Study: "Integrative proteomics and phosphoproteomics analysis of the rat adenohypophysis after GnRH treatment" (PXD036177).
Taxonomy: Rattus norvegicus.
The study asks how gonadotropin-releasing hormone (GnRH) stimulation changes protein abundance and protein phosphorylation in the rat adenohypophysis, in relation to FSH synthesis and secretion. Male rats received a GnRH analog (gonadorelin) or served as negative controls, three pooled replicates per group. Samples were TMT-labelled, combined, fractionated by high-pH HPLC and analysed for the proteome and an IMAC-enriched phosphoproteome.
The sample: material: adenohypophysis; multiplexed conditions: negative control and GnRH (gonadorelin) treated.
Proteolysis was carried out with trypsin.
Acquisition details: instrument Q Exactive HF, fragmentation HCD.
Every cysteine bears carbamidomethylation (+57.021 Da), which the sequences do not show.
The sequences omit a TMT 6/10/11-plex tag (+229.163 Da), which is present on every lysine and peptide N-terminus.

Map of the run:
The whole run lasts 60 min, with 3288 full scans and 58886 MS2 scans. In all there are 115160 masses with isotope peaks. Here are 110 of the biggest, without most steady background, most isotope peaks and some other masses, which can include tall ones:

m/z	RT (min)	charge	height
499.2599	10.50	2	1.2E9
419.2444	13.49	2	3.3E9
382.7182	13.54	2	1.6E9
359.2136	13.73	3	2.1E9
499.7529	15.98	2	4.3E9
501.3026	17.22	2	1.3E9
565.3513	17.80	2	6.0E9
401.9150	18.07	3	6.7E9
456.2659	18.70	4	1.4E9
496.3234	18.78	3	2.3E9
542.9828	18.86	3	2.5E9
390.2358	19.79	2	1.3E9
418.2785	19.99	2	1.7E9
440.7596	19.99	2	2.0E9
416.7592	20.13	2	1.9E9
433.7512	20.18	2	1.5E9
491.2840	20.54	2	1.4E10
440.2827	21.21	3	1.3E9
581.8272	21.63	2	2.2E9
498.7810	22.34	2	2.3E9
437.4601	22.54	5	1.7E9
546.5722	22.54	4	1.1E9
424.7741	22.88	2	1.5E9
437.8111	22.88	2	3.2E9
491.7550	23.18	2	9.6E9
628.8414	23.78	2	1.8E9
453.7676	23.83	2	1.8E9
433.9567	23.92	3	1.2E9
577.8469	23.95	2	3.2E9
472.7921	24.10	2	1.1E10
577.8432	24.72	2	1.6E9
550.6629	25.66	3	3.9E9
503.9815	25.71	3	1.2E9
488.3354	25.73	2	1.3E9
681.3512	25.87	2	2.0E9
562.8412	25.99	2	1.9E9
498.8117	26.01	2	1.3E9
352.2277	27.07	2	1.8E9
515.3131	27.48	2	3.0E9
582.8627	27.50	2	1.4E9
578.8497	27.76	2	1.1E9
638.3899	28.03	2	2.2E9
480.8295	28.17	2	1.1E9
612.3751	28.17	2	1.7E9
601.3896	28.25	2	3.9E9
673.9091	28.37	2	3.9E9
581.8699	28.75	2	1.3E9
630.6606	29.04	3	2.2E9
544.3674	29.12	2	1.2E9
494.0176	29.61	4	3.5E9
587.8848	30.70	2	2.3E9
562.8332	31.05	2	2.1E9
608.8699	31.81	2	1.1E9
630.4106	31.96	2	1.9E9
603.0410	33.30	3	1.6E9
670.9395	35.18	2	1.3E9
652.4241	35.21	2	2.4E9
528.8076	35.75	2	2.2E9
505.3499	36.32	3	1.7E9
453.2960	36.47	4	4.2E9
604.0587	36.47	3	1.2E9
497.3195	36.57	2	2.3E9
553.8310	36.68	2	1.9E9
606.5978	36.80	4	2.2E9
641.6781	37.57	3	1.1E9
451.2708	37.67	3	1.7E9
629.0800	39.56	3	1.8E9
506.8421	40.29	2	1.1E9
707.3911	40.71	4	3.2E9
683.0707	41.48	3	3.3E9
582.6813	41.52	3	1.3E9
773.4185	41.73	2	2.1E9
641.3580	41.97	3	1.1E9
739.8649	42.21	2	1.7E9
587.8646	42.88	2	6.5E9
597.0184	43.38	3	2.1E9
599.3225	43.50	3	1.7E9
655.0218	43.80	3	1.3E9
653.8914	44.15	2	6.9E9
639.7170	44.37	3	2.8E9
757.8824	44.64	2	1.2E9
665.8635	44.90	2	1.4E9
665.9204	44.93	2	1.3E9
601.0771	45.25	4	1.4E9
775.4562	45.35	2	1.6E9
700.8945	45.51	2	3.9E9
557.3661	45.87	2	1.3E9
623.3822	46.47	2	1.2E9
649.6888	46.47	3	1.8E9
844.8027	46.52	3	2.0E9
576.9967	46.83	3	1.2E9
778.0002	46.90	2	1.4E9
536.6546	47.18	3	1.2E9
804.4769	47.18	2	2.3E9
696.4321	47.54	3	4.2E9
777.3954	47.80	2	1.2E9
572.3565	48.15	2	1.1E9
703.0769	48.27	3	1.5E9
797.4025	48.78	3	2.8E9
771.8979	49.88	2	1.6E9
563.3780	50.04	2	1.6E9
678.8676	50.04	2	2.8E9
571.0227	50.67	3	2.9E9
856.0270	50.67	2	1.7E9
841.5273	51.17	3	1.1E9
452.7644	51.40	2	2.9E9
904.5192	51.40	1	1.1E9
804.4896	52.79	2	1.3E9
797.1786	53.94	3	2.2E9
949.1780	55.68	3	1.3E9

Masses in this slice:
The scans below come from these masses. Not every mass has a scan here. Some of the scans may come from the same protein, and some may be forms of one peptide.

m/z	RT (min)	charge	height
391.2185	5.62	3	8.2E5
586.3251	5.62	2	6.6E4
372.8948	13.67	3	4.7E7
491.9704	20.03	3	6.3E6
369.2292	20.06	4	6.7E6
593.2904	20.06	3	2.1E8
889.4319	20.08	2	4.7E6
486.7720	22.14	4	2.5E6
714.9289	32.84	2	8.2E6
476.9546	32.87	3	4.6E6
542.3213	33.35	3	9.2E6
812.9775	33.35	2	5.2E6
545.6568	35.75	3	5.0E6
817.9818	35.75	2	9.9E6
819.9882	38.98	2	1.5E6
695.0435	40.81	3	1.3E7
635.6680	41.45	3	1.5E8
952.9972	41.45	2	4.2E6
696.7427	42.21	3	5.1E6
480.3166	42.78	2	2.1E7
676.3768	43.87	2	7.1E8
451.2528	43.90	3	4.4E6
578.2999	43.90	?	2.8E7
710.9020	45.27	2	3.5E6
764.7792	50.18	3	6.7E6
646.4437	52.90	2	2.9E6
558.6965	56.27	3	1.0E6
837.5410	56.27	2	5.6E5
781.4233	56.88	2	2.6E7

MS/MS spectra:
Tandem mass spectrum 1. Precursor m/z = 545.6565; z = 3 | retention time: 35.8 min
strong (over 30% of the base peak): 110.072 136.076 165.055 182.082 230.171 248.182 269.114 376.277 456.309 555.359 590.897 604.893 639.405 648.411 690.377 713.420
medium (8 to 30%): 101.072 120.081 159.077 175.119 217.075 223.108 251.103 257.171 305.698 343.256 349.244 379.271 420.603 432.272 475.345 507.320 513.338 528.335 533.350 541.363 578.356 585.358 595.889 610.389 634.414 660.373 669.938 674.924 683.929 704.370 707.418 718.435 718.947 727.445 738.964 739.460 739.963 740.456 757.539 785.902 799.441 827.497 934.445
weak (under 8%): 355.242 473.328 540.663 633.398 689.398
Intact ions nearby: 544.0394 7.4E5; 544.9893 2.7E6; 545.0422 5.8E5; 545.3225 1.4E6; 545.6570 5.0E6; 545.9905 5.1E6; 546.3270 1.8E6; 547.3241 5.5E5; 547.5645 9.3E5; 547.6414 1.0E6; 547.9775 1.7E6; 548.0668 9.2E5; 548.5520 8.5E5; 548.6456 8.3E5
Peak identities:
182.082: y1
269.114: y2
757.539: b3
379.271: b3++
456.309: b5++
555.359: b7++
604.893: b8++
648.411: b9++
683.929: b10++
727.445: b11++
251.103: y2-H2O
595.889: b8-H2O++
639.405: b9-H2O++
674.924: b10-H2O++
718.435: b11-H2O++
159.077: internal SA
136.076: imm(Y)
230.171: tag ion
Likeliest peptide: GKLPGPTVSASY
Estimated probability: 0.99
Other candidates: none found
From: Adenine phosphoribosyltransferase (Aprt, P36972)

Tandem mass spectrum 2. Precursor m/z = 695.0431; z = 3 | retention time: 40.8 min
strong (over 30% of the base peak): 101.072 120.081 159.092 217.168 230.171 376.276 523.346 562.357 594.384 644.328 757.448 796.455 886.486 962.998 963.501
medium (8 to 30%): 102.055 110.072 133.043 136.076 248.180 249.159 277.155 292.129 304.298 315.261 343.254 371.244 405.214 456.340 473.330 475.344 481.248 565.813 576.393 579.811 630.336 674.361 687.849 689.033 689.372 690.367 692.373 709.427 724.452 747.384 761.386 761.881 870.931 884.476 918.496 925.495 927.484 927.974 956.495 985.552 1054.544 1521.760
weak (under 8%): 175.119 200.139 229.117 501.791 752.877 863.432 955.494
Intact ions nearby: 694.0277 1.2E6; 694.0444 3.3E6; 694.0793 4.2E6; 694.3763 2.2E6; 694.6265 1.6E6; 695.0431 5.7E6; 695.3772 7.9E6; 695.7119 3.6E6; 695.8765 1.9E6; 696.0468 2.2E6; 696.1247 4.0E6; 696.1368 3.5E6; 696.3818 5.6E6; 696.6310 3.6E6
Peak identities:
376.276: y1
562.357: y2
709.427: y3
796.455: y4
925.495: y5
1054.544: y6
870.931: y11++
343.254: b1
456.340: b2
371.244: b4++
579.811: b7++
644.328: b8++
687.849: b9++
1521.760: b10
761.386: b10++
724.452: b4-NH3
884.476: b5-NH3
752.877: b10-NH3++
315.261: a1
689.033: prec-H2O+++
689.372: prec-NH3+++
101.072: imm(Q)
102.055: imm(E)
120.081: imm(F)
133.043: imm(C(cam))
159.092: imm(W)
230.171: tag ion
761.881: b10++ M+1
Likeliest peptide: IIRECQEESFWK
Estimated probability: 0.99
Other candidates: none found
From: OCIA domain-containing protein 1 (Ociad2, A0ABK0L9E1)

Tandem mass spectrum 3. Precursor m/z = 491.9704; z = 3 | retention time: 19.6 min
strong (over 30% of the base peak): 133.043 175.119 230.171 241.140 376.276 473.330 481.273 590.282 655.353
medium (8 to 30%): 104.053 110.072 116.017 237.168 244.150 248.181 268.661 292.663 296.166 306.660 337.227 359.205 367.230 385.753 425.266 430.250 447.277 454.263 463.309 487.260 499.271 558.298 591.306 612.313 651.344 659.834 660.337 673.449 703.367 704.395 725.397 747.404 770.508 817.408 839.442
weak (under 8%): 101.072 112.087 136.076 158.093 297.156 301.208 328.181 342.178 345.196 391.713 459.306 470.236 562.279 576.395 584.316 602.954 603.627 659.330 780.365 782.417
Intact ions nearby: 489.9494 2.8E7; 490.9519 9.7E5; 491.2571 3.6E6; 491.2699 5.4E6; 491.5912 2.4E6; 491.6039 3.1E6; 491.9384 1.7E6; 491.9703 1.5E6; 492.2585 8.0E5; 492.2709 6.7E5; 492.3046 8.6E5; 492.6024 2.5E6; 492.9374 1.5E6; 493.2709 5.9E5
Peak identities:
376.276: y1
463.309: y2
576.395: y3
673.449: y4
337.227: y4++
770.508: y5
385.753: y5++
454.263: b2
296.166: b3++
110.072: imm(H)
230.171: tag ion
Likeliest peptide: SHHLPPLSK
Estimated probability: 0.95
Other candidates: none found
From: OCIA domain-containing protein 1 (Ociad2, A0ABK0L9E1)
Apparently also in the isolation window: HNMLGGCPK (3+), giving y2 473.330, b2 481.273, b3 612.313, b4 725.397, y5 747.404, b5 782.417, b6 839.442

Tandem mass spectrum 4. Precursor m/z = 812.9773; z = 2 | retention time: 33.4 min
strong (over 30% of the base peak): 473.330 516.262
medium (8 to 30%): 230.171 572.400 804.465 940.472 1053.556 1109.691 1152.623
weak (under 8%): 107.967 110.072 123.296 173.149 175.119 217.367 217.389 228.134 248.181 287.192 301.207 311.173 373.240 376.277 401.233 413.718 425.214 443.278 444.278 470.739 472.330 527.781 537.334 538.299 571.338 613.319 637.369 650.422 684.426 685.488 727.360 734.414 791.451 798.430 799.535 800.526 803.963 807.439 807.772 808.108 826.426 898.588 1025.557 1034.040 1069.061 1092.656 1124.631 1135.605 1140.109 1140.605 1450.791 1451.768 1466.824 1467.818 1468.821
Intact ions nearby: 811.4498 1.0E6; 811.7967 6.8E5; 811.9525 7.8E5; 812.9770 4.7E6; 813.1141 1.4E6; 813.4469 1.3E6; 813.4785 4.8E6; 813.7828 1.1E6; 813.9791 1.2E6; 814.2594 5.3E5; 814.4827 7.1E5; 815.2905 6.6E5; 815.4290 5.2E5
Peak identities:
376.277: y1
473.330: y2
572.400: y3
685.488: y4
799.535: y5
898.588: y6
1109.691: y8
287.192: b1
401.233: b2
516.262: b3
613.319: b4
727.360: b5
826.426: b6
940.472: b7
1053.556: b8
1152.623: b9
1092.656: y8-NH3
1135.605: b9-NH3
373.240: a2
798.430: a6
1025.557: a8
1124.631: a9
803.963: prec-H2O++
804.465: prec-NH3++
228.134: internal NI
311.173: internal PNV
425.214: internal PNVN
538.299: internal PNVNI
637.369: internal PNVNIV
230.171: tag ion
Likeliest peptide: GNDPNVNIVPK
Estimated probability: 0.99
Other candidates: none found
From: Proline-rich coiled-coil 2C (Prrc2c, A0ABK0LXS5)

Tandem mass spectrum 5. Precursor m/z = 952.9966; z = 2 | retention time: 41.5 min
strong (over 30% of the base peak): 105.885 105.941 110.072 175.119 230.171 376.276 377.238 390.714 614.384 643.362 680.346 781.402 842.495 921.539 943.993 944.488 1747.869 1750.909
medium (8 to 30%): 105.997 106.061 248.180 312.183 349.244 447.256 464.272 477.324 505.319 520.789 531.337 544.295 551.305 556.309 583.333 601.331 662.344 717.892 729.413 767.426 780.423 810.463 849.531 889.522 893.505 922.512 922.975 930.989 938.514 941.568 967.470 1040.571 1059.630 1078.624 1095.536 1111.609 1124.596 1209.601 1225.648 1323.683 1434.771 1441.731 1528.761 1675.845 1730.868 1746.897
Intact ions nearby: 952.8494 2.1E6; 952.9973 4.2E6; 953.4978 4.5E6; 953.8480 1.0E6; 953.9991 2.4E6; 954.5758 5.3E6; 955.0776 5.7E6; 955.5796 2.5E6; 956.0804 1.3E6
Peak identities:
175.119: y1
312.183: y2
583.333: y5
810.463: y7
938.514: y8
1124.596: y9
1225.648: y10
1441.731: y12
1528.761: y13
377.238: b1
464.272: b2
551.305: b3
680.346: b4
781.402: b5
967.470: b6
1095.536: b7
1730.868: b13
662.344: b4-H2O
349.244: a1
943.993: prec-H2O++
944.488: prec-NH3++
110.072: imm(H)
230.171: tag ion
Likeliest peptide: FSSETWQNLGTLHR
Estimated probability: 0.99
Other candidates: none found
From: Putative protein-lysine deacylase ABHD14B (Abhd14b, Q6DGG1)

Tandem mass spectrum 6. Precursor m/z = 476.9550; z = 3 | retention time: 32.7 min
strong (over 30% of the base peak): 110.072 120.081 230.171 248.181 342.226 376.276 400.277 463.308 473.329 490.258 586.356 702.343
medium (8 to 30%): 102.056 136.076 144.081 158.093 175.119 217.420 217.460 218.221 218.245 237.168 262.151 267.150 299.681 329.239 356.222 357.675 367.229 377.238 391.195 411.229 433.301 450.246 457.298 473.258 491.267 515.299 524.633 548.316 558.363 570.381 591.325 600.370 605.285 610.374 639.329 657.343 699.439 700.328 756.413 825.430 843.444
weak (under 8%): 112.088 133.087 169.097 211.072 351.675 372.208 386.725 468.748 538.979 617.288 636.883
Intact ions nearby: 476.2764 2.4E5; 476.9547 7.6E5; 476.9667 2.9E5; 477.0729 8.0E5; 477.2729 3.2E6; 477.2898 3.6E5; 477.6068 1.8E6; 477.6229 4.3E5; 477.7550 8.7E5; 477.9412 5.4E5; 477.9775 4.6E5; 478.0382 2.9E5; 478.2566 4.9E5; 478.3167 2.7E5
Peak identities:
376.276: y1
473.329: y2
237.168: y2++
473.258: b2
657.343: b4
756.413: b5
843.444: b6
639.329: b4-H2O
825.430: b6-H2O
102.056: imm(E)
230.171: tag ion
Likeliest peptide: NEPSVSIPK
Estimated probability: 0.99
Other candidates: none found
From: Proline-rich coiled-coil 2C (Prrc2c, A0ABK0LXS5)

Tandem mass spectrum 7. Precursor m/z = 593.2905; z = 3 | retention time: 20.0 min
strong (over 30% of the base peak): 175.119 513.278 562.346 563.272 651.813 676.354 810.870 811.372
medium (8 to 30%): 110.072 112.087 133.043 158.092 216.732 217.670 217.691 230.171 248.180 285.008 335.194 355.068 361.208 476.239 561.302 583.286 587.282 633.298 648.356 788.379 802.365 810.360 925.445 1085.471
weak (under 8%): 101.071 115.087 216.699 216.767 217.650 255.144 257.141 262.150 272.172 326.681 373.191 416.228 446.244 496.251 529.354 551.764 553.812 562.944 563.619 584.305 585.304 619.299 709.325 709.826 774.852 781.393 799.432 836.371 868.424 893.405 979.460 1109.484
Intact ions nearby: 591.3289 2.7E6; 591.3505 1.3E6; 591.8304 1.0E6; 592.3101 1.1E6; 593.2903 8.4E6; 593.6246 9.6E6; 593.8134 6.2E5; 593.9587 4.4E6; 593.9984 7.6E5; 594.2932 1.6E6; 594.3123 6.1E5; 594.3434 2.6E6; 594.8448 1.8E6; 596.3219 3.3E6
Peak identities:
175.119: y1
262.150: y2
416.228: y4
513.278: y5
257.141: y5++
335.194: y6++
551.764: y10++
651.813: y12++
709.325: y13++
361.208: b1
476.239: b2
563.272: b3
676.354: b4
836.371: b5
893.405: b6
1109.484: b8
633.298: b9++
802.365: b13++
158.092: y1-NH3
496.251: y5-NH3
326.681: y6-NH3++
781.393: y7-NH3
868.424: y8-NH3
925.445: y9-NH3
1085.471: y10-NH3
648.356: a4
587.282: prec-H2O+++
112.087: imm(R-NH3)
133.043: imm(C(cam))
230.171: tag ion
709.826: y13++ M+1
Likeliest peptide: MDSICGSERPGPSR
Estimated probability: 0.99
Other candidates: none found
From: 17S U2 SnRNP complex component HTATSF1 (Htatsf1, A6KSQ2)

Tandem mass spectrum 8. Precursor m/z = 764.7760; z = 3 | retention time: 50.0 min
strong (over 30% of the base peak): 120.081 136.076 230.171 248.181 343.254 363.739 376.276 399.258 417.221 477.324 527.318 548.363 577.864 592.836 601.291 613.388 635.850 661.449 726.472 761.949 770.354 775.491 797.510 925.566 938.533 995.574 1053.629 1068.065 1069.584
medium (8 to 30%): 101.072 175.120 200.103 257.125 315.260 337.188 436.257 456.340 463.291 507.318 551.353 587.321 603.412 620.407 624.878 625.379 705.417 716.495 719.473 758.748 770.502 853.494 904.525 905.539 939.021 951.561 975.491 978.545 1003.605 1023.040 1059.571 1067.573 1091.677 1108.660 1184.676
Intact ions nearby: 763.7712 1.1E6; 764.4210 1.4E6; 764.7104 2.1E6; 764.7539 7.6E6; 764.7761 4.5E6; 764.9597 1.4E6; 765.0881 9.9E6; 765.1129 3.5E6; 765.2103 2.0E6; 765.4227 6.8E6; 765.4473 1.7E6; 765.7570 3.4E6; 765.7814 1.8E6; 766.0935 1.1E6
Peak identities:
376.276: y1
477.324: y2
548.363: y3
661.449: y4
775.491: y5
995.574: y7
1108.660: y8
613.388: b4
726.472: b5
797.510: b6
925.566: b7
1053.629: b8
1184.676: b9
978.545: y7-NH3
101.072: imm(Q)
136.076: imm(Y)
230.171: tag ion
Likeliest peptide: VVGQLAQQMIGYNLATK
Estimated probability: 0.99
Other candidates: none found
From: Succinate--CoA ligase [GDP-forming] subunit beta, mitochondrial (Suclg2, A0A8I6AHY6)

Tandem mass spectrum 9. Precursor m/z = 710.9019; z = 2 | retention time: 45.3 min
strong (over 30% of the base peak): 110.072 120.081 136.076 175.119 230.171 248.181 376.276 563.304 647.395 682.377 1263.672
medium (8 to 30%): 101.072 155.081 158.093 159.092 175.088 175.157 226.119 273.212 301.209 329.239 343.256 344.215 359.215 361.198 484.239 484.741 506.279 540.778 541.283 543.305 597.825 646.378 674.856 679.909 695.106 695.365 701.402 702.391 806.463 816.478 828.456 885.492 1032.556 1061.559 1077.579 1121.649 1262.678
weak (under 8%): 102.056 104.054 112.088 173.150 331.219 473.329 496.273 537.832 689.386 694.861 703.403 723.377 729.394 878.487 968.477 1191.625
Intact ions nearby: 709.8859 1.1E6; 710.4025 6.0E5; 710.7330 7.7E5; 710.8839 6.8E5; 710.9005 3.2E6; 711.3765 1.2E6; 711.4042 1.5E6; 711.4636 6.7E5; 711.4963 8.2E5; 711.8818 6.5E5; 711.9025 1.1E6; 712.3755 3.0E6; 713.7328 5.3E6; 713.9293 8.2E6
Peak identities:
175.119: y1
878.487: y7
1077.579: y9
344.215: b1
543.305: b3
729.394: b4
828.456: b5
885.492: b6
1032.556: b7
158.093: y1-NH3
702.391: prec-NH3++
101.072: imm(Q)
112.088: imm(R-NH3)
120.081: imm(F)
159.092: imm(W)
230.171: tag ion
Likeliest peptide: NAQWVGFITR
Estimated probability: 0.99
Other candidates: none found
From: Acid ceramidase (Asah1, Q6P7S1)

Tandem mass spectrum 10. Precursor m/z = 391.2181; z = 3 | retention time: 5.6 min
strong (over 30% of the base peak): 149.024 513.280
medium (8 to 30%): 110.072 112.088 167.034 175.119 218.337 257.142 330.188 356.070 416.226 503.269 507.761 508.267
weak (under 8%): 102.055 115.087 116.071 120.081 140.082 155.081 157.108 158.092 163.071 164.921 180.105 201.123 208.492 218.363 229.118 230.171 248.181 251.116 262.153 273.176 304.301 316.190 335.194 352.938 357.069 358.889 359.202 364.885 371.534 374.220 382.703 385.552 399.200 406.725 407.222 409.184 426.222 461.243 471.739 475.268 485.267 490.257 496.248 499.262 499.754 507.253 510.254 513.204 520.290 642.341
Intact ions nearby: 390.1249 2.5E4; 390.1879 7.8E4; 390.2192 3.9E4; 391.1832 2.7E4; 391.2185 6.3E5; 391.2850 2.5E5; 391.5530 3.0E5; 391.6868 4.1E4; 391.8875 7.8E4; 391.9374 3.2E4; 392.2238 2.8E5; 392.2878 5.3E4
Compared with scan 7, this peptide measures about 606.22 Da lighter. Recurring here: that scan's y1, y2, y4, y5, y5++ and y6++. Moved by the same mass, divided by the ion's charge: scan 7's b8 to 503.269 (b3 here), b9++ to 330.188 (b4++ here), b13++ to 499.262 (b8++ here).
Peak identities:
175.119: y1
262.153: y2
359.202: y3
180.105: y3++
416.226: y4
513.280: y5
257.142: y5++
335.194: y6++
374.220: b2
503.269: b3
330.188: b4++
407.222: b6++
499.262: b8++
157.108: y1-H2O
158.092: y1-NH3
399.200: y4-NH3
496.248: y5-NH3
642.341: b4-NH3
490.257: b8-H2O++
475.268: a3
102.055: imm(E)
112.088: imm(R-NH3)
230.171: tag ion
Likeliest peptide: GSERPGPSR
Estimated probability: 0.99
Other candidates: none found
From: 17S U2 SnRNP complex component HTATSF1 (Htatsf1, A6KSQ2)

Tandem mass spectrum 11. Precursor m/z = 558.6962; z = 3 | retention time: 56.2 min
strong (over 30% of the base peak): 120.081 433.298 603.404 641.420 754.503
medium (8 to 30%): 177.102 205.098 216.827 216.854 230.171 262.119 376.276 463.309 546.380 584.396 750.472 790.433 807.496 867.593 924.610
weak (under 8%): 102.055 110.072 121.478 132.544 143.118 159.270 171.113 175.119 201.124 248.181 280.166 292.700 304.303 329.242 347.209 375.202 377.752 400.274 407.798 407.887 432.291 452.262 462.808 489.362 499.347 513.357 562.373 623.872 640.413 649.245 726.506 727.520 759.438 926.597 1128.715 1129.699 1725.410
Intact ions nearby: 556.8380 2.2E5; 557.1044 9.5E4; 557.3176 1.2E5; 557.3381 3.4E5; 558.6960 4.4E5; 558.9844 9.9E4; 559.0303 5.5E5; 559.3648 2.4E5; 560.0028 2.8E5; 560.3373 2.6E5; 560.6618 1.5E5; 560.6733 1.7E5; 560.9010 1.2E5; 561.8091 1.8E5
Peak identities:
376.276: y1
433.298: y2
546.380: y3
603.404: y4
750.472: y5
807.496: y6
329.242: b1
400.274: b2
513.357: b3
584.396: b4
641.420: b5
754.503: b6
867.593: b7
924.610: b8
1128.715: b10
726.506: a6
143.118: internal GL-CO
171.113: internal GL
177.102: internal GF-CO
205.098: internal GF
262.119: internal GFG
375.202: internal LGFG
120.081: imm(F)
230.171: tag ion
Likeliest peptide: VALAGLLGFGLGK
Estimated probability: 0.99
Other candidates: none found
From: OCIA domain-containing protein 1 (Ociad2, A0ABK0L9E1)

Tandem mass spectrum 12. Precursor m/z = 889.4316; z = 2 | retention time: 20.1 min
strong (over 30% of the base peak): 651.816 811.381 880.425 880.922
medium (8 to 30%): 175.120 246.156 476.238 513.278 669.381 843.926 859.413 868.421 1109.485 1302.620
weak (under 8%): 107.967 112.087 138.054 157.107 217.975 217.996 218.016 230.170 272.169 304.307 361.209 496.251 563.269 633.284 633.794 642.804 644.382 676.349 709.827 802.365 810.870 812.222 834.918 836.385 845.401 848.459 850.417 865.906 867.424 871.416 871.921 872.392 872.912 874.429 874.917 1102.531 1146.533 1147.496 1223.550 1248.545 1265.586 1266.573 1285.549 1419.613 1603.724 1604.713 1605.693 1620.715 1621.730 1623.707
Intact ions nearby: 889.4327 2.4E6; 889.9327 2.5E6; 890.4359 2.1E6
Same neutral mass as scan 7, in a different charge state and at about the same time. Recurring here: that scan's b4, b5, b8, b9++, b13++, y1, y5 and y12++.
Peak identities:
175.120: y1
513.278: y5
669.381: y6
1302.620: y12
651.816: y12++
361.209: b1
476.238: b2
563.269: b3
676.349: b4
836.385: b5
1109.485: b8
1265.586: b9
633.284: b9++
1603.724: b13
802.365: b13++
157.107: y1-H2O
496.251: y5-NH3
868.421: y8-NH3
642.804: y12-H2O++
1248.545: b9-NH3
880.425: prec-H2O++
880.922: prec-NH3++
112.087: imm(R-NH3)
230.170: tag ion
Likeliest peptide: MDSICGSERPGPSR
Estimated probability: 0.99
Other candidates: none found
From: 17S U2 SnRNP complex component HTATSF1 (Htatsf1, A6KSQ2)

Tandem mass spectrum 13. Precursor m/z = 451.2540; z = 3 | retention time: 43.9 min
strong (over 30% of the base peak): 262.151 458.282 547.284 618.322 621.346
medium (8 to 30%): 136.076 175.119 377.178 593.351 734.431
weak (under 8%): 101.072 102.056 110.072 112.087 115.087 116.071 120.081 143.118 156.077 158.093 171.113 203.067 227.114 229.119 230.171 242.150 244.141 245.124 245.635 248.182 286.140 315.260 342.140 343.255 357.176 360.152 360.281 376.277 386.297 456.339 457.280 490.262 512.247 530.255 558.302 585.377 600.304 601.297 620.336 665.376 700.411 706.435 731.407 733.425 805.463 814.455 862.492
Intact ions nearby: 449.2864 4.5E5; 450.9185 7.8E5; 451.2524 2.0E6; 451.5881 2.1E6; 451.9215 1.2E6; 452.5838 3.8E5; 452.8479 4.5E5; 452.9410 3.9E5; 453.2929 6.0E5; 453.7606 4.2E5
Peak identities:
175.119: y1
262.151: y2
377.178: y3
490.262: y4
245.635: y4++
547.284: y5
618.322: y6
731.407: y7
343.255: b1
458.282: b2
621.346: b3
734.431: b4
805.463: b5
862.492: b6
158.093: y1-NH3
244.141: y2-H2O
245.124: y2-NH3
360.152: y3-NH3
530.255: y5-NH3
601.297: y6-NH3
315.260: a1
593.351: a3
706.435: a4
143.118: internal GL-CO
171.113: internal GL
203.067: internal DS
229.119: internal LD
242.150: internal IAG
286.140: internal GLD
357.176: internal AGLD
112.087: imm(R-NH3)
136.076: imm(Y)
230.171: tag ion
Likeliest peptide: IDYIAGLDSR
Estimated probability: 0.99
Other candidates: none found
From: Adenine phosphoribosyltransferase (Aprt, P36972)

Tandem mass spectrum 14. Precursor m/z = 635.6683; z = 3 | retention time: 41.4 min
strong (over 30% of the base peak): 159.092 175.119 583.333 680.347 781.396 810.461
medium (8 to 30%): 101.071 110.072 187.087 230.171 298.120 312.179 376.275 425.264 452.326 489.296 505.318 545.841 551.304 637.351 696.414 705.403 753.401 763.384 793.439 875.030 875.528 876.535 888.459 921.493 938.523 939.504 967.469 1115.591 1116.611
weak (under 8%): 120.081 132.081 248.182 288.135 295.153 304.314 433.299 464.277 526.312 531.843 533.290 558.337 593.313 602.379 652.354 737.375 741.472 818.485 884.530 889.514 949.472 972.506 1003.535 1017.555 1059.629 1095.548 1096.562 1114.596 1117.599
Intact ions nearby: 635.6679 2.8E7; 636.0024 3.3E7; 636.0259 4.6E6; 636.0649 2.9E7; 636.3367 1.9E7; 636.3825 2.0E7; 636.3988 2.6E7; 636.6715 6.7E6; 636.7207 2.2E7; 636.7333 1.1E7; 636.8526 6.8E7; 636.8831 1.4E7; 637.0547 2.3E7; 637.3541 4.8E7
Same neutral mass as scan 5, at another charge and at about the same time. Shared peaks include that scan's b5, b6, b7, y1, y2, y5, y7 and y8.
Peak identities:
175.119: y1
312.179: y2
425.264: y3
526.312: y4
583.333: y5
696.414: y6
810.461: y7
938.523: y8
464.277: b2
551.304: b3
680.347: b4
781.396: b5
967.469: b6
1095.548: b7
295.153: y2-NH3
793.439: y7-NH3
921.493: y8-NH3
533.290: b3-H2O
763.384: b5-H2O
949.472: b6-H2O
652.354: a4
753.401: a5
288.135: internal TW
101.071: imm(Q)
110.072: imm(H)
120.081: imm(F)
159.092: imm(W)
230.171: tag ion
Likeliest peptide: FSSETWQNLGTLHR
Estimated probability: 0.99
Other candidates: none found
From: Putative protein-lysine deacylase ABHD14B (Abhd14b, Q6DGG1)

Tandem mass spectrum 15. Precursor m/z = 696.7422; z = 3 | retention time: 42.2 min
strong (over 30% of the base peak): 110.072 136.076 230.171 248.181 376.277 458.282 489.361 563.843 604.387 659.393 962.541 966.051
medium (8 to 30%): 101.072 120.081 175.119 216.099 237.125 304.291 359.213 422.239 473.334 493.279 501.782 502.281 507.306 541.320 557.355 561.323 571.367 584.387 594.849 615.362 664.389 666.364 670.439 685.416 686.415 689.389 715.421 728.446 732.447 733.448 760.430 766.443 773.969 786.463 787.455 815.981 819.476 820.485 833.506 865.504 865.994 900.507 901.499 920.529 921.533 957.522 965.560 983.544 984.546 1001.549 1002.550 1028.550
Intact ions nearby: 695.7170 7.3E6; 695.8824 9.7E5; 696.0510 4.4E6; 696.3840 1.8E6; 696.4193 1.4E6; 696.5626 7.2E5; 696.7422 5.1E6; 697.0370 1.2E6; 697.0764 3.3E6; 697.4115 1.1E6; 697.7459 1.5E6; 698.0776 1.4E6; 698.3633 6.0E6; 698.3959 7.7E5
Peak identities:
376.277: y1
659.393: y4
507.306: y7++
563.843: y8++
766.443: y11++
815.981: y12++
865.504: y13++
359.213: b1
458.282: b2
557.355: b3
670.439: b4
833.506: b5
962.541: b6
715.421: b10++
136.076: imm(Y)
230.171: tag ion
Likeliest peptide: EVVLYEIPTRPGEK
Estimated probability: 0.99
Other candidates: none found
From: Valine--tRNA ligase, mitochondrial (Vars2, Q6MG21)
Apparently also in the isolation window: LDINTNTYTSQDLK (3+), giving y2 489.361, b3 571.367, y3 604.387, b4 685.416, y4 732.447, b5 786.463, y5 819.476, b6 900.507, y6 920.529, b7 1001.549

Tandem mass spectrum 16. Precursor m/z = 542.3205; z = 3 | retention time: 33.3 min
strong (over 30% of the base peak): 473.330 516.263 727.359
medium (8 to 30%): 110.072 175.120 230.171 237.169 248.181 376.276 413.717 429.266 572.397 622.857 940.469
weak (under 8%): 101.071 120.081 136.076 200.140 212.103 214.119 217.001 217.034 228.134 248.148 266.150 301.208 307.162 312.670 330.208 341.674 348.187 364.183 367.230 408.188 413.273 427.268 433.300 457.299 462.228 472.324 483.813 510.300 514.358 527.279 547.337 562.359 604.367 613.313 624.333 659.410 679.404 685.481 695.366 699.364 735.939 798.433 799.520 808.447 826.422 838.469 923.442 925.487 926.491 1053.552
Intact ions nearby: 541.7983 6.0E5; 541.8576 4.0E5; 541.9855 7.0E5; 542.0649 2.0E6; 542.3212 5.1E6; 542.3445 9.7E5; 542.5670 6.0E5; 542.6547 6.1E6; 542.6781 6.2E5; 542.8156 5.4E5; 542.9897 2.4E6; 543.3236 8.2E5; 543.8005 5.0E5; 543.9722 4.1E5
Same neutral mass as scan 4, at another charge and at about the same time. Shared peaks include that scan's b6, b7, b8, y1, y2, y3, y4 and y5.
Peak identities:
376.276: y1
473.330: y2
237.169: y2++
572.397: y3
685.481: y4
799.520: y5
516.263: b3
613.313: b4
727.359: b5
826.422: b6
940.469: b7
1053.552: b8
923.442: b7-NH3
699.364: a5
798.433: a6
200.140: internal NI-CO
212.103: internal PN
214.119: internal NV
228.134: internal NI
230.171: tag ion
Likeliest peptide: GNDPNVNIVPK
Estimated probability: 0.99
Other candidates: none found
From: Proline-rich coiled-coil 2C (Prrc2c, A0ABK0LXS5)

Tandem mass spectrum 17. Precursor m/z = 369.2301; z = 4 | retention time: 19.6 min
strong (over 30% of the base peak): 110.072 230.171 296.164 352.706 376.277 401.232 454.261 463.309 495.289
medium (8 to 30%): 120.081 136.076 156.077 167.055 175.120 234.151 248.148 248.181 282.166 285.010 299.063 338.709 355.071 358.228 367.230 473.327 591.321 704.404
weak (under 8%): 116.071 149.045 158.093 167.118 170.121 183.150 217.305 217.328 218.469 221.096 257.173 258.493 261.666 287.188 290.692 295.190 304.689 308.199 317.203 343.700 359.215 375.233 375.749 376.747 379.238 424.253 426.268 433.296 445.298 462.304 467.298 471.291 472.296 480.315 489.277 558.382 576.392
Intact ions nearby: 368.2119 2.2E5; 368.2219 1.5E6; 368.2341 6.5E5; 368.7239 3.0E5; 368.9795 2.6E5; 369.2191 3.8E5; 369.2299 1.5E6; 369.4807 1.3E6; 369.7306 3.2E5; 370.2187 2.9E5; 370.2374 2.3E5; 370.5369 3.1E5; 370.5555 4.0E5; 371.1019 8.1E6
Same neutral mass as scan 3, at another charge and at about the same time. The peaks in common include that scan's b2, b3++, y1, y2 and y3.
Peak identities:
376.277: y1
463.309: y2
576.392: y3
317.203: b1
454.261: b2
591.321: b3
296.164: b3++
704.404: b4
352.706: b4++
401.232: b5++
445.298: y2-H2O
558.382: y3-H2O
376.747: y5-H2O++
343.700: b4-H2O++
426.268: a2
308.199: internal LPP
110.072: imm(H)
230.171: tag ion
Likeliest peptide: SHHLPPLSK
Estimated probability: 0.99
Other candidates: none found
From: OCIA domain-containing protein 1 (Ociad2, A0ABK0L9E1)

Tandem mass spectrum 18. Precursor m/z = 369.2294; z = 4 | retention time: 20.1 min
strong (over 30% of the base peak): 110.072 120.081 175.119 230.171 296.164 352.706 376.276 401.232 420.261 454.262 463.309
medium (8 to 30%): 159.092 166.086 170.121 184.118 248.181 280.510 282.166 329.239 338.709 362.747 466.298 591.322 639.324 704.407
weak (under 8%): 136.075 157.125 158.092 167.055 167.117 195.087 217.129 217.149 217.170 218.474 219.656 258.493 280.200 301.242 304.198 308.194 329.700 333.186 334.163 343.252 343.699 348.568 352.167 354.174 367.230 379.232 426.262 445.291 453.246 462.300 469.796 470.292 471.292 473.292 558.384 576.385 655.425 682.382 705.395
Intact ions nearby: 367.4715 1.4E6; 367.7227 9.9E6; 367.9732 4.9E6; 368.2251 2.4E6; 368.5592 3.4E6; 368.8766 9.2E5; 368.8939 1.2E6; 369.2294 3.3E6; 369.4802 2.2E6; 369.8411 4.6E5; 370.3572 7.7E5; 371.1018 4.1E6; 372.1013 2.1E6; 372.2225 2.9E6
The same neutral mass as scan 3, in a different charge state and at about the same time. The peaks in common include scan 3's b2, b3++, y1 and y2.
Peak identities:
376.276: y1
463.309: y2
454.262: b2
591.322: b3
296.164: b3++
704.407: b4
352.706: b4++
401.232: b5++
558.384: y3-H2O
343.699: b4-H2O++
110.072: imm(H)
230.171: tag ion
Likeliest peptide: SHHLPPLSK
Estimated probability: 0.98
Other candidates: none found
From: OCIA domain-containing protein 1 (Ociad2, A0ABK0L9E1)

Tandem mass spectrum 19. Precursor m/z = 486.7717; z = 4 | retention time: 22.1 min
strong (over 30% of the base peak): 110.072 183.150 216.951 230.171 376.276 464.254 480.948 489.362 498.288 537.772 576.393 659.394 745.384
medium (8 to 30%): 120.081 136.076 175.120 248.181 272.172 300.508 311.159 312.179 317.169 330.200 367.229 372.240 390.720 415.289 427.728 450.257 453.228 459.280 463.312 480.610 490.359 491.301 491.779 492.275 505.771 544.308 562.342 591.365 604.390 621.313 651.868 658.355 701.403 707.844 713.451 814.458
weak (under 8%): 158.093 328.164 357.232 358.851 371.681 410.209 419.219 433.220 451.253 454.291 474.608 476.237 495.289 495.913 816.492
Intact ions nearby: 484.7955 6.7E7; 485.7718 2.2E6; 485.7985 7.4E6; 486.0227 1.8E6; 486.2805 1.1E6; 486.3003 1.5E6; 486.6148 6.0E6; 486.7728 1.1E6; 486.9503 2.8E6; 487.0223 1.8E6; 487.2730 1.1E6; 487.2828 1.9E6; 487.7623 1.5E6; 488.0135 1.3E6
Peak identities:
376.276: y1
491.301: y2
562.342: y3
659.394: y4
330.200: y4++
390.720: b4++
464.254: b5++
537.772: b6++
358.851: b6+++
110.072: imm(H)
120.081: imm(F)
230.171: tag ion
Likeliest peptide: RHEQFM(+15.99)PIPADK selected as M+1
Estimated probability: 0.98
Other candidates: none found
From: Proline-rich coiled-coil 2C (Prrc2c, A0ABK0LXS5)

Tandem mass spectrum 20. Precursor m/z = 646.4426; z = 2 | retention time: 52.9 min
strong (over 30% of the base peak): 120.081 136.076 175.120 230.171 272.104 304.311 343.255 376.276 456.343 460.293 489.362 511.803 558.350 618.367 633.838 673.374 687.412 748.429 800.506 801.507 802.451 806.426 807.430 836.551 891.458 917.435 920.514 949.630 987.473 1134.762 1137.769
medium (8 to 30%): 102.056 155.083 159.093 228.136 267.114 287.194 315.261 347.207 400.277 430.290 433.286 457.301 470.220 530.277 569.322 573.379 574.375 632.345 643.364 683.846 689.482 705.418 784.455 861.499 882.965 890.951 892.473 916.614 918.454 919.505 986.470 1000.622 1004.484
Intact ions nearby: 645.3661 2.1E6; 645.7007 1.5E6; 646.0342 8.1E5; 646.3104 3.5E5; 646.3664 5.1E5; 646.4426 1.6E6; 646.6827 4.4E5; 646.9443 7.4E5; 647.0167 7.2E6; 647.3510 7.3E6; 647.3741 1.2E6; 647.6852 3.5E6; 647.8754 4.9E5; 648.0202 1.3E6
Peak identities:
376.276: y1
489.362: y2
689.482: y4
836.551: y5
949.630: y6
343.255: b1
456.343: b2
916.614: b6
315.261: a1
120.081: imm(F)
230.171: tag ion
Likeliest peptide: LLFSIIK
Estimated probability: 0.45
Other candidates: ILFSILK, probability 0.45
Mass alone cannot separate the I and L versions.
From: Acetyl-coenzyme A transporter 1 (Slc33a1, Q6AYY8)

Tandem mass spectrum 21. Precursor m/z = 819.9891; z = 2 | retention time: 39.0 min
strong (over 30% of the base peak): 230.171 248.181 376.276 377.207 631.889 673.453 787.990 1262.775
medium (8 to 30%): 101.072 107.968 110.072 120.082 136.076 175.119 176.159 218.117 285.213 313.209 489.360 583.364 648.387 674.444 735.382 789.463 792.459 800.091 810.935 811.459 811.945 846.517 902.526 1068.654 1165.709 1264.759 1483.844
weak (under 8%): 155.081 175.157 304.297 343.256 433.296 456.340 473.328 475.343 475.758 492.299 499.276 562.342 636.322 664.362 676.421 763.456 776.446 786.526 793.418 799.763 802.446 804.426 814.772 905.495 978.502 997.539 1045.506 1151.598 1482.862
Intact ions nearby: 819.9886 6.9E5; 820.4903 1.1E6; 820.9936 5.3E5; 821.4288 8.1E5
Peak identities:
376.276: y1
489.360: y2
673.453: y4
786.526: y5
1068.654: y8
1165.709: y9
583.364: y9++
1262.775: y10
631.889: y10++
377.207: b1
902.526: b7-CH4SO
787.990: prec-CH4SO++
811.459: prec-NH3++
230.171: tag ion
Likeliest peptide: M(+15.99)PPPANLPSLK
Estimated probability: 0.99
Other candidates: none found
From: Proline-rich coiled-coil 2C (Prrc2c, A0ABK0LXS5)

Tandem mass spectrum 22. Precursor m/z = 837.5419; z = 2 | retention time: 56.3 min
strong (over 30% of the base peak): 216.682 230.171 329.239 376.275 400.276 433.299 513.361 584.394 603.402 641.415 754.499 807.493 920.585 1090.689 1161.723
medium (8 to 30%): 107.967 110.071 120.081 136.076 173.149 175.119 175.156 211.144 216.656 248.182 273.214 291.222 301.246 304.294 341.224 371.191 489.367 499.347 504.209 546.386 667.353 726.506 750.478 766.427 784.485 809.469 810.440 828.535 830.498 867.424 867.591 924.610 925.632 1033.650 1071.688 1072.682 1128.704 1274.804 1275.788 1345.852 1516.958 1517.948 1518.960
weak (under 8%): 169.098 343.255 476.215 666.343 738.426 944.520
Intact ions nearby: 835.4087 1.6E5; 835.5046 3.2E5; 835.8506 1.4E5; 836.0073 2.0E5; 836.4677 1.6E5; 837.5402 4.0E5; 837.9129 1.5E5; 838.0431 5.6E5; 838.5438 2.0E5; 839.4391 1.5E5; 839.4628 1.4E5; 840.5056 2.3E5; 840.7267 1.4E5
Same neutral mass as scan 11, in a different charge state and at about the same time. Recurring here: scan 11's b8, b10, y1, y2, y3, y4, y5 and y6.
Peak identities:
376.275: y1
433.299: y2
546.386: y3
603.402: y4
750.478: y5
807.493: y6
920.585: y7
1033.650: y8
1090.689: y9
1161.723: y10
1274.804: y11
1345.852: y12
329.239: b1
400.276: b2
513.361: b3
584.394: b4
641.415: b5
754.499: b6
867.591: b7
924.610: b8
1071.688: b9
1128.704: b10
301.246: a1
726.506: a6
828.535: prec-H2O++
120.081: imm(F)
230.171: tag ion
1072.682: b9 M+1
Likeliest peptide: VALAGLLGFGLGK
Estimated probability: 0.99
Other candidates: none found
From: OCIA domain-containing protein 1 (Ociad2, A0ABK0L9E1)

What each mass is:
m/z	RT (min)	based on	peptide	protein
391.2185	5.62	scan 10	GSERPGPSR	Htatsf1
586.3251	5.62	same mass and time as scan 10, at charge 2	GSERPGPSR	Htatsf1
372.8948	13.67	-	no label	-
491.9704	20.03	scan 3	SHHLPPLSK	Ociad2
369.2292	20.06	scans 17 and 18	SHHLPPLSK	Ociad2
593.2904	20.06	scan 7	MDSICGSERPGPSR	Htatsf1
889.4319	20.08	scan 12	MDSICGSERPGPSR	Htatsf1
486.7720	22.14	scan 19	RHEQFM(+15.99)PIPADK selected as M+1	Prrc2c
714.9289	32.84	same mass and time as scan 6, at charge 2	NEPSVSIPK	Prrc2c
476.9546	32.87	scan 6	NEPSVSIPK	Prrc2c
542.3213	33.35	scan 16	GNDPNVNIVPK	Prrc2c
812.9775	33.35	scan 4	GNDPNVNIVPK	Prrc2c
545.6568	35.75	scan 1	GKLPGPTVSASY	Aprt
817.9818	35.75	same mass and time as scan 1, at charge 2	GKLPGPTVSASY	Aprt
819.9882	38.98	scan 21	M(+15.99)PPPANLPSLK	Prrc2c
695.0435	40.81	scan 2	IIRECQEESFWK	Ociad2
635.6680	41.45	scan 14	FSSETWQNLGTLHR	Abhd14b
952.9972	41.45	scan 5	FSSETWQNLGTLHR	Abhd14b
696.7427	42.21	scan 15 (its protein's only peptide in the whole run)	EVVLYEIPTRPGEK	Vars2 (rests on one peptide)
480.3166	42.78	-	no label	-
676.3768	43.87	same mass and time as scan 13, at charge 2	IDYIAGLDSR	Aprt
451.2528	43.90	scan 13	IDYIAGLDSR	Aprt
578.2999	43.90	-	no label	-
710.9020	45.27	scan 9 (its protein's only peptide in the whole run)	NAQWVGFITR	Asah1 (rests on one peptide)
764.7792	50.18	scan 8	VVGQLAQQMIGYNLATK	Suclg2
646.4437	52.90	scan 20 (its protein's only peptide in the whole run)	LLFSIIK (I or L uncertain)	Slc33a1 (rests on one peptide)
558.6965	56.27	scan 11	VALAGLLGFGLGK	Ociad2
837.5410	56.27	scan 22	VALAGLLGFGLGK	Ociad2
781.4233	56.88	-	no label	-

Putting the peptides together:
- Scans 1 and 13: 2 peptides of Adenine phosphoribosyltransferase (Aprt, P36972). These scans cover residues 58-67 and 90-101 of its 180 residues.
- Scans 2, 3, 11, 17, 18 and 22: 3 peptides of OCIA domain-containing protein 1 (Ociad2, A0ABK0L9E1). These scans cover residues 142-150, 171-182 and 216-228 of its 283 residues.
- Scans 4, 6, 16, 19 and 21: 4 peptides of Proline-rich coiled-coil 2C (Prrc2c, A0ABK0LXS5). These scans cover residues 54-64, 69-79, 931-939 and 1380-1391 of its 2864 residues.
- Scans 7, 10 and 12: 2 peptides of 17S U2 SnRNP complex component HTATSF1 (Htatsf1, A6KSQ2). These scans cover residues 385-398 of its 776 residues.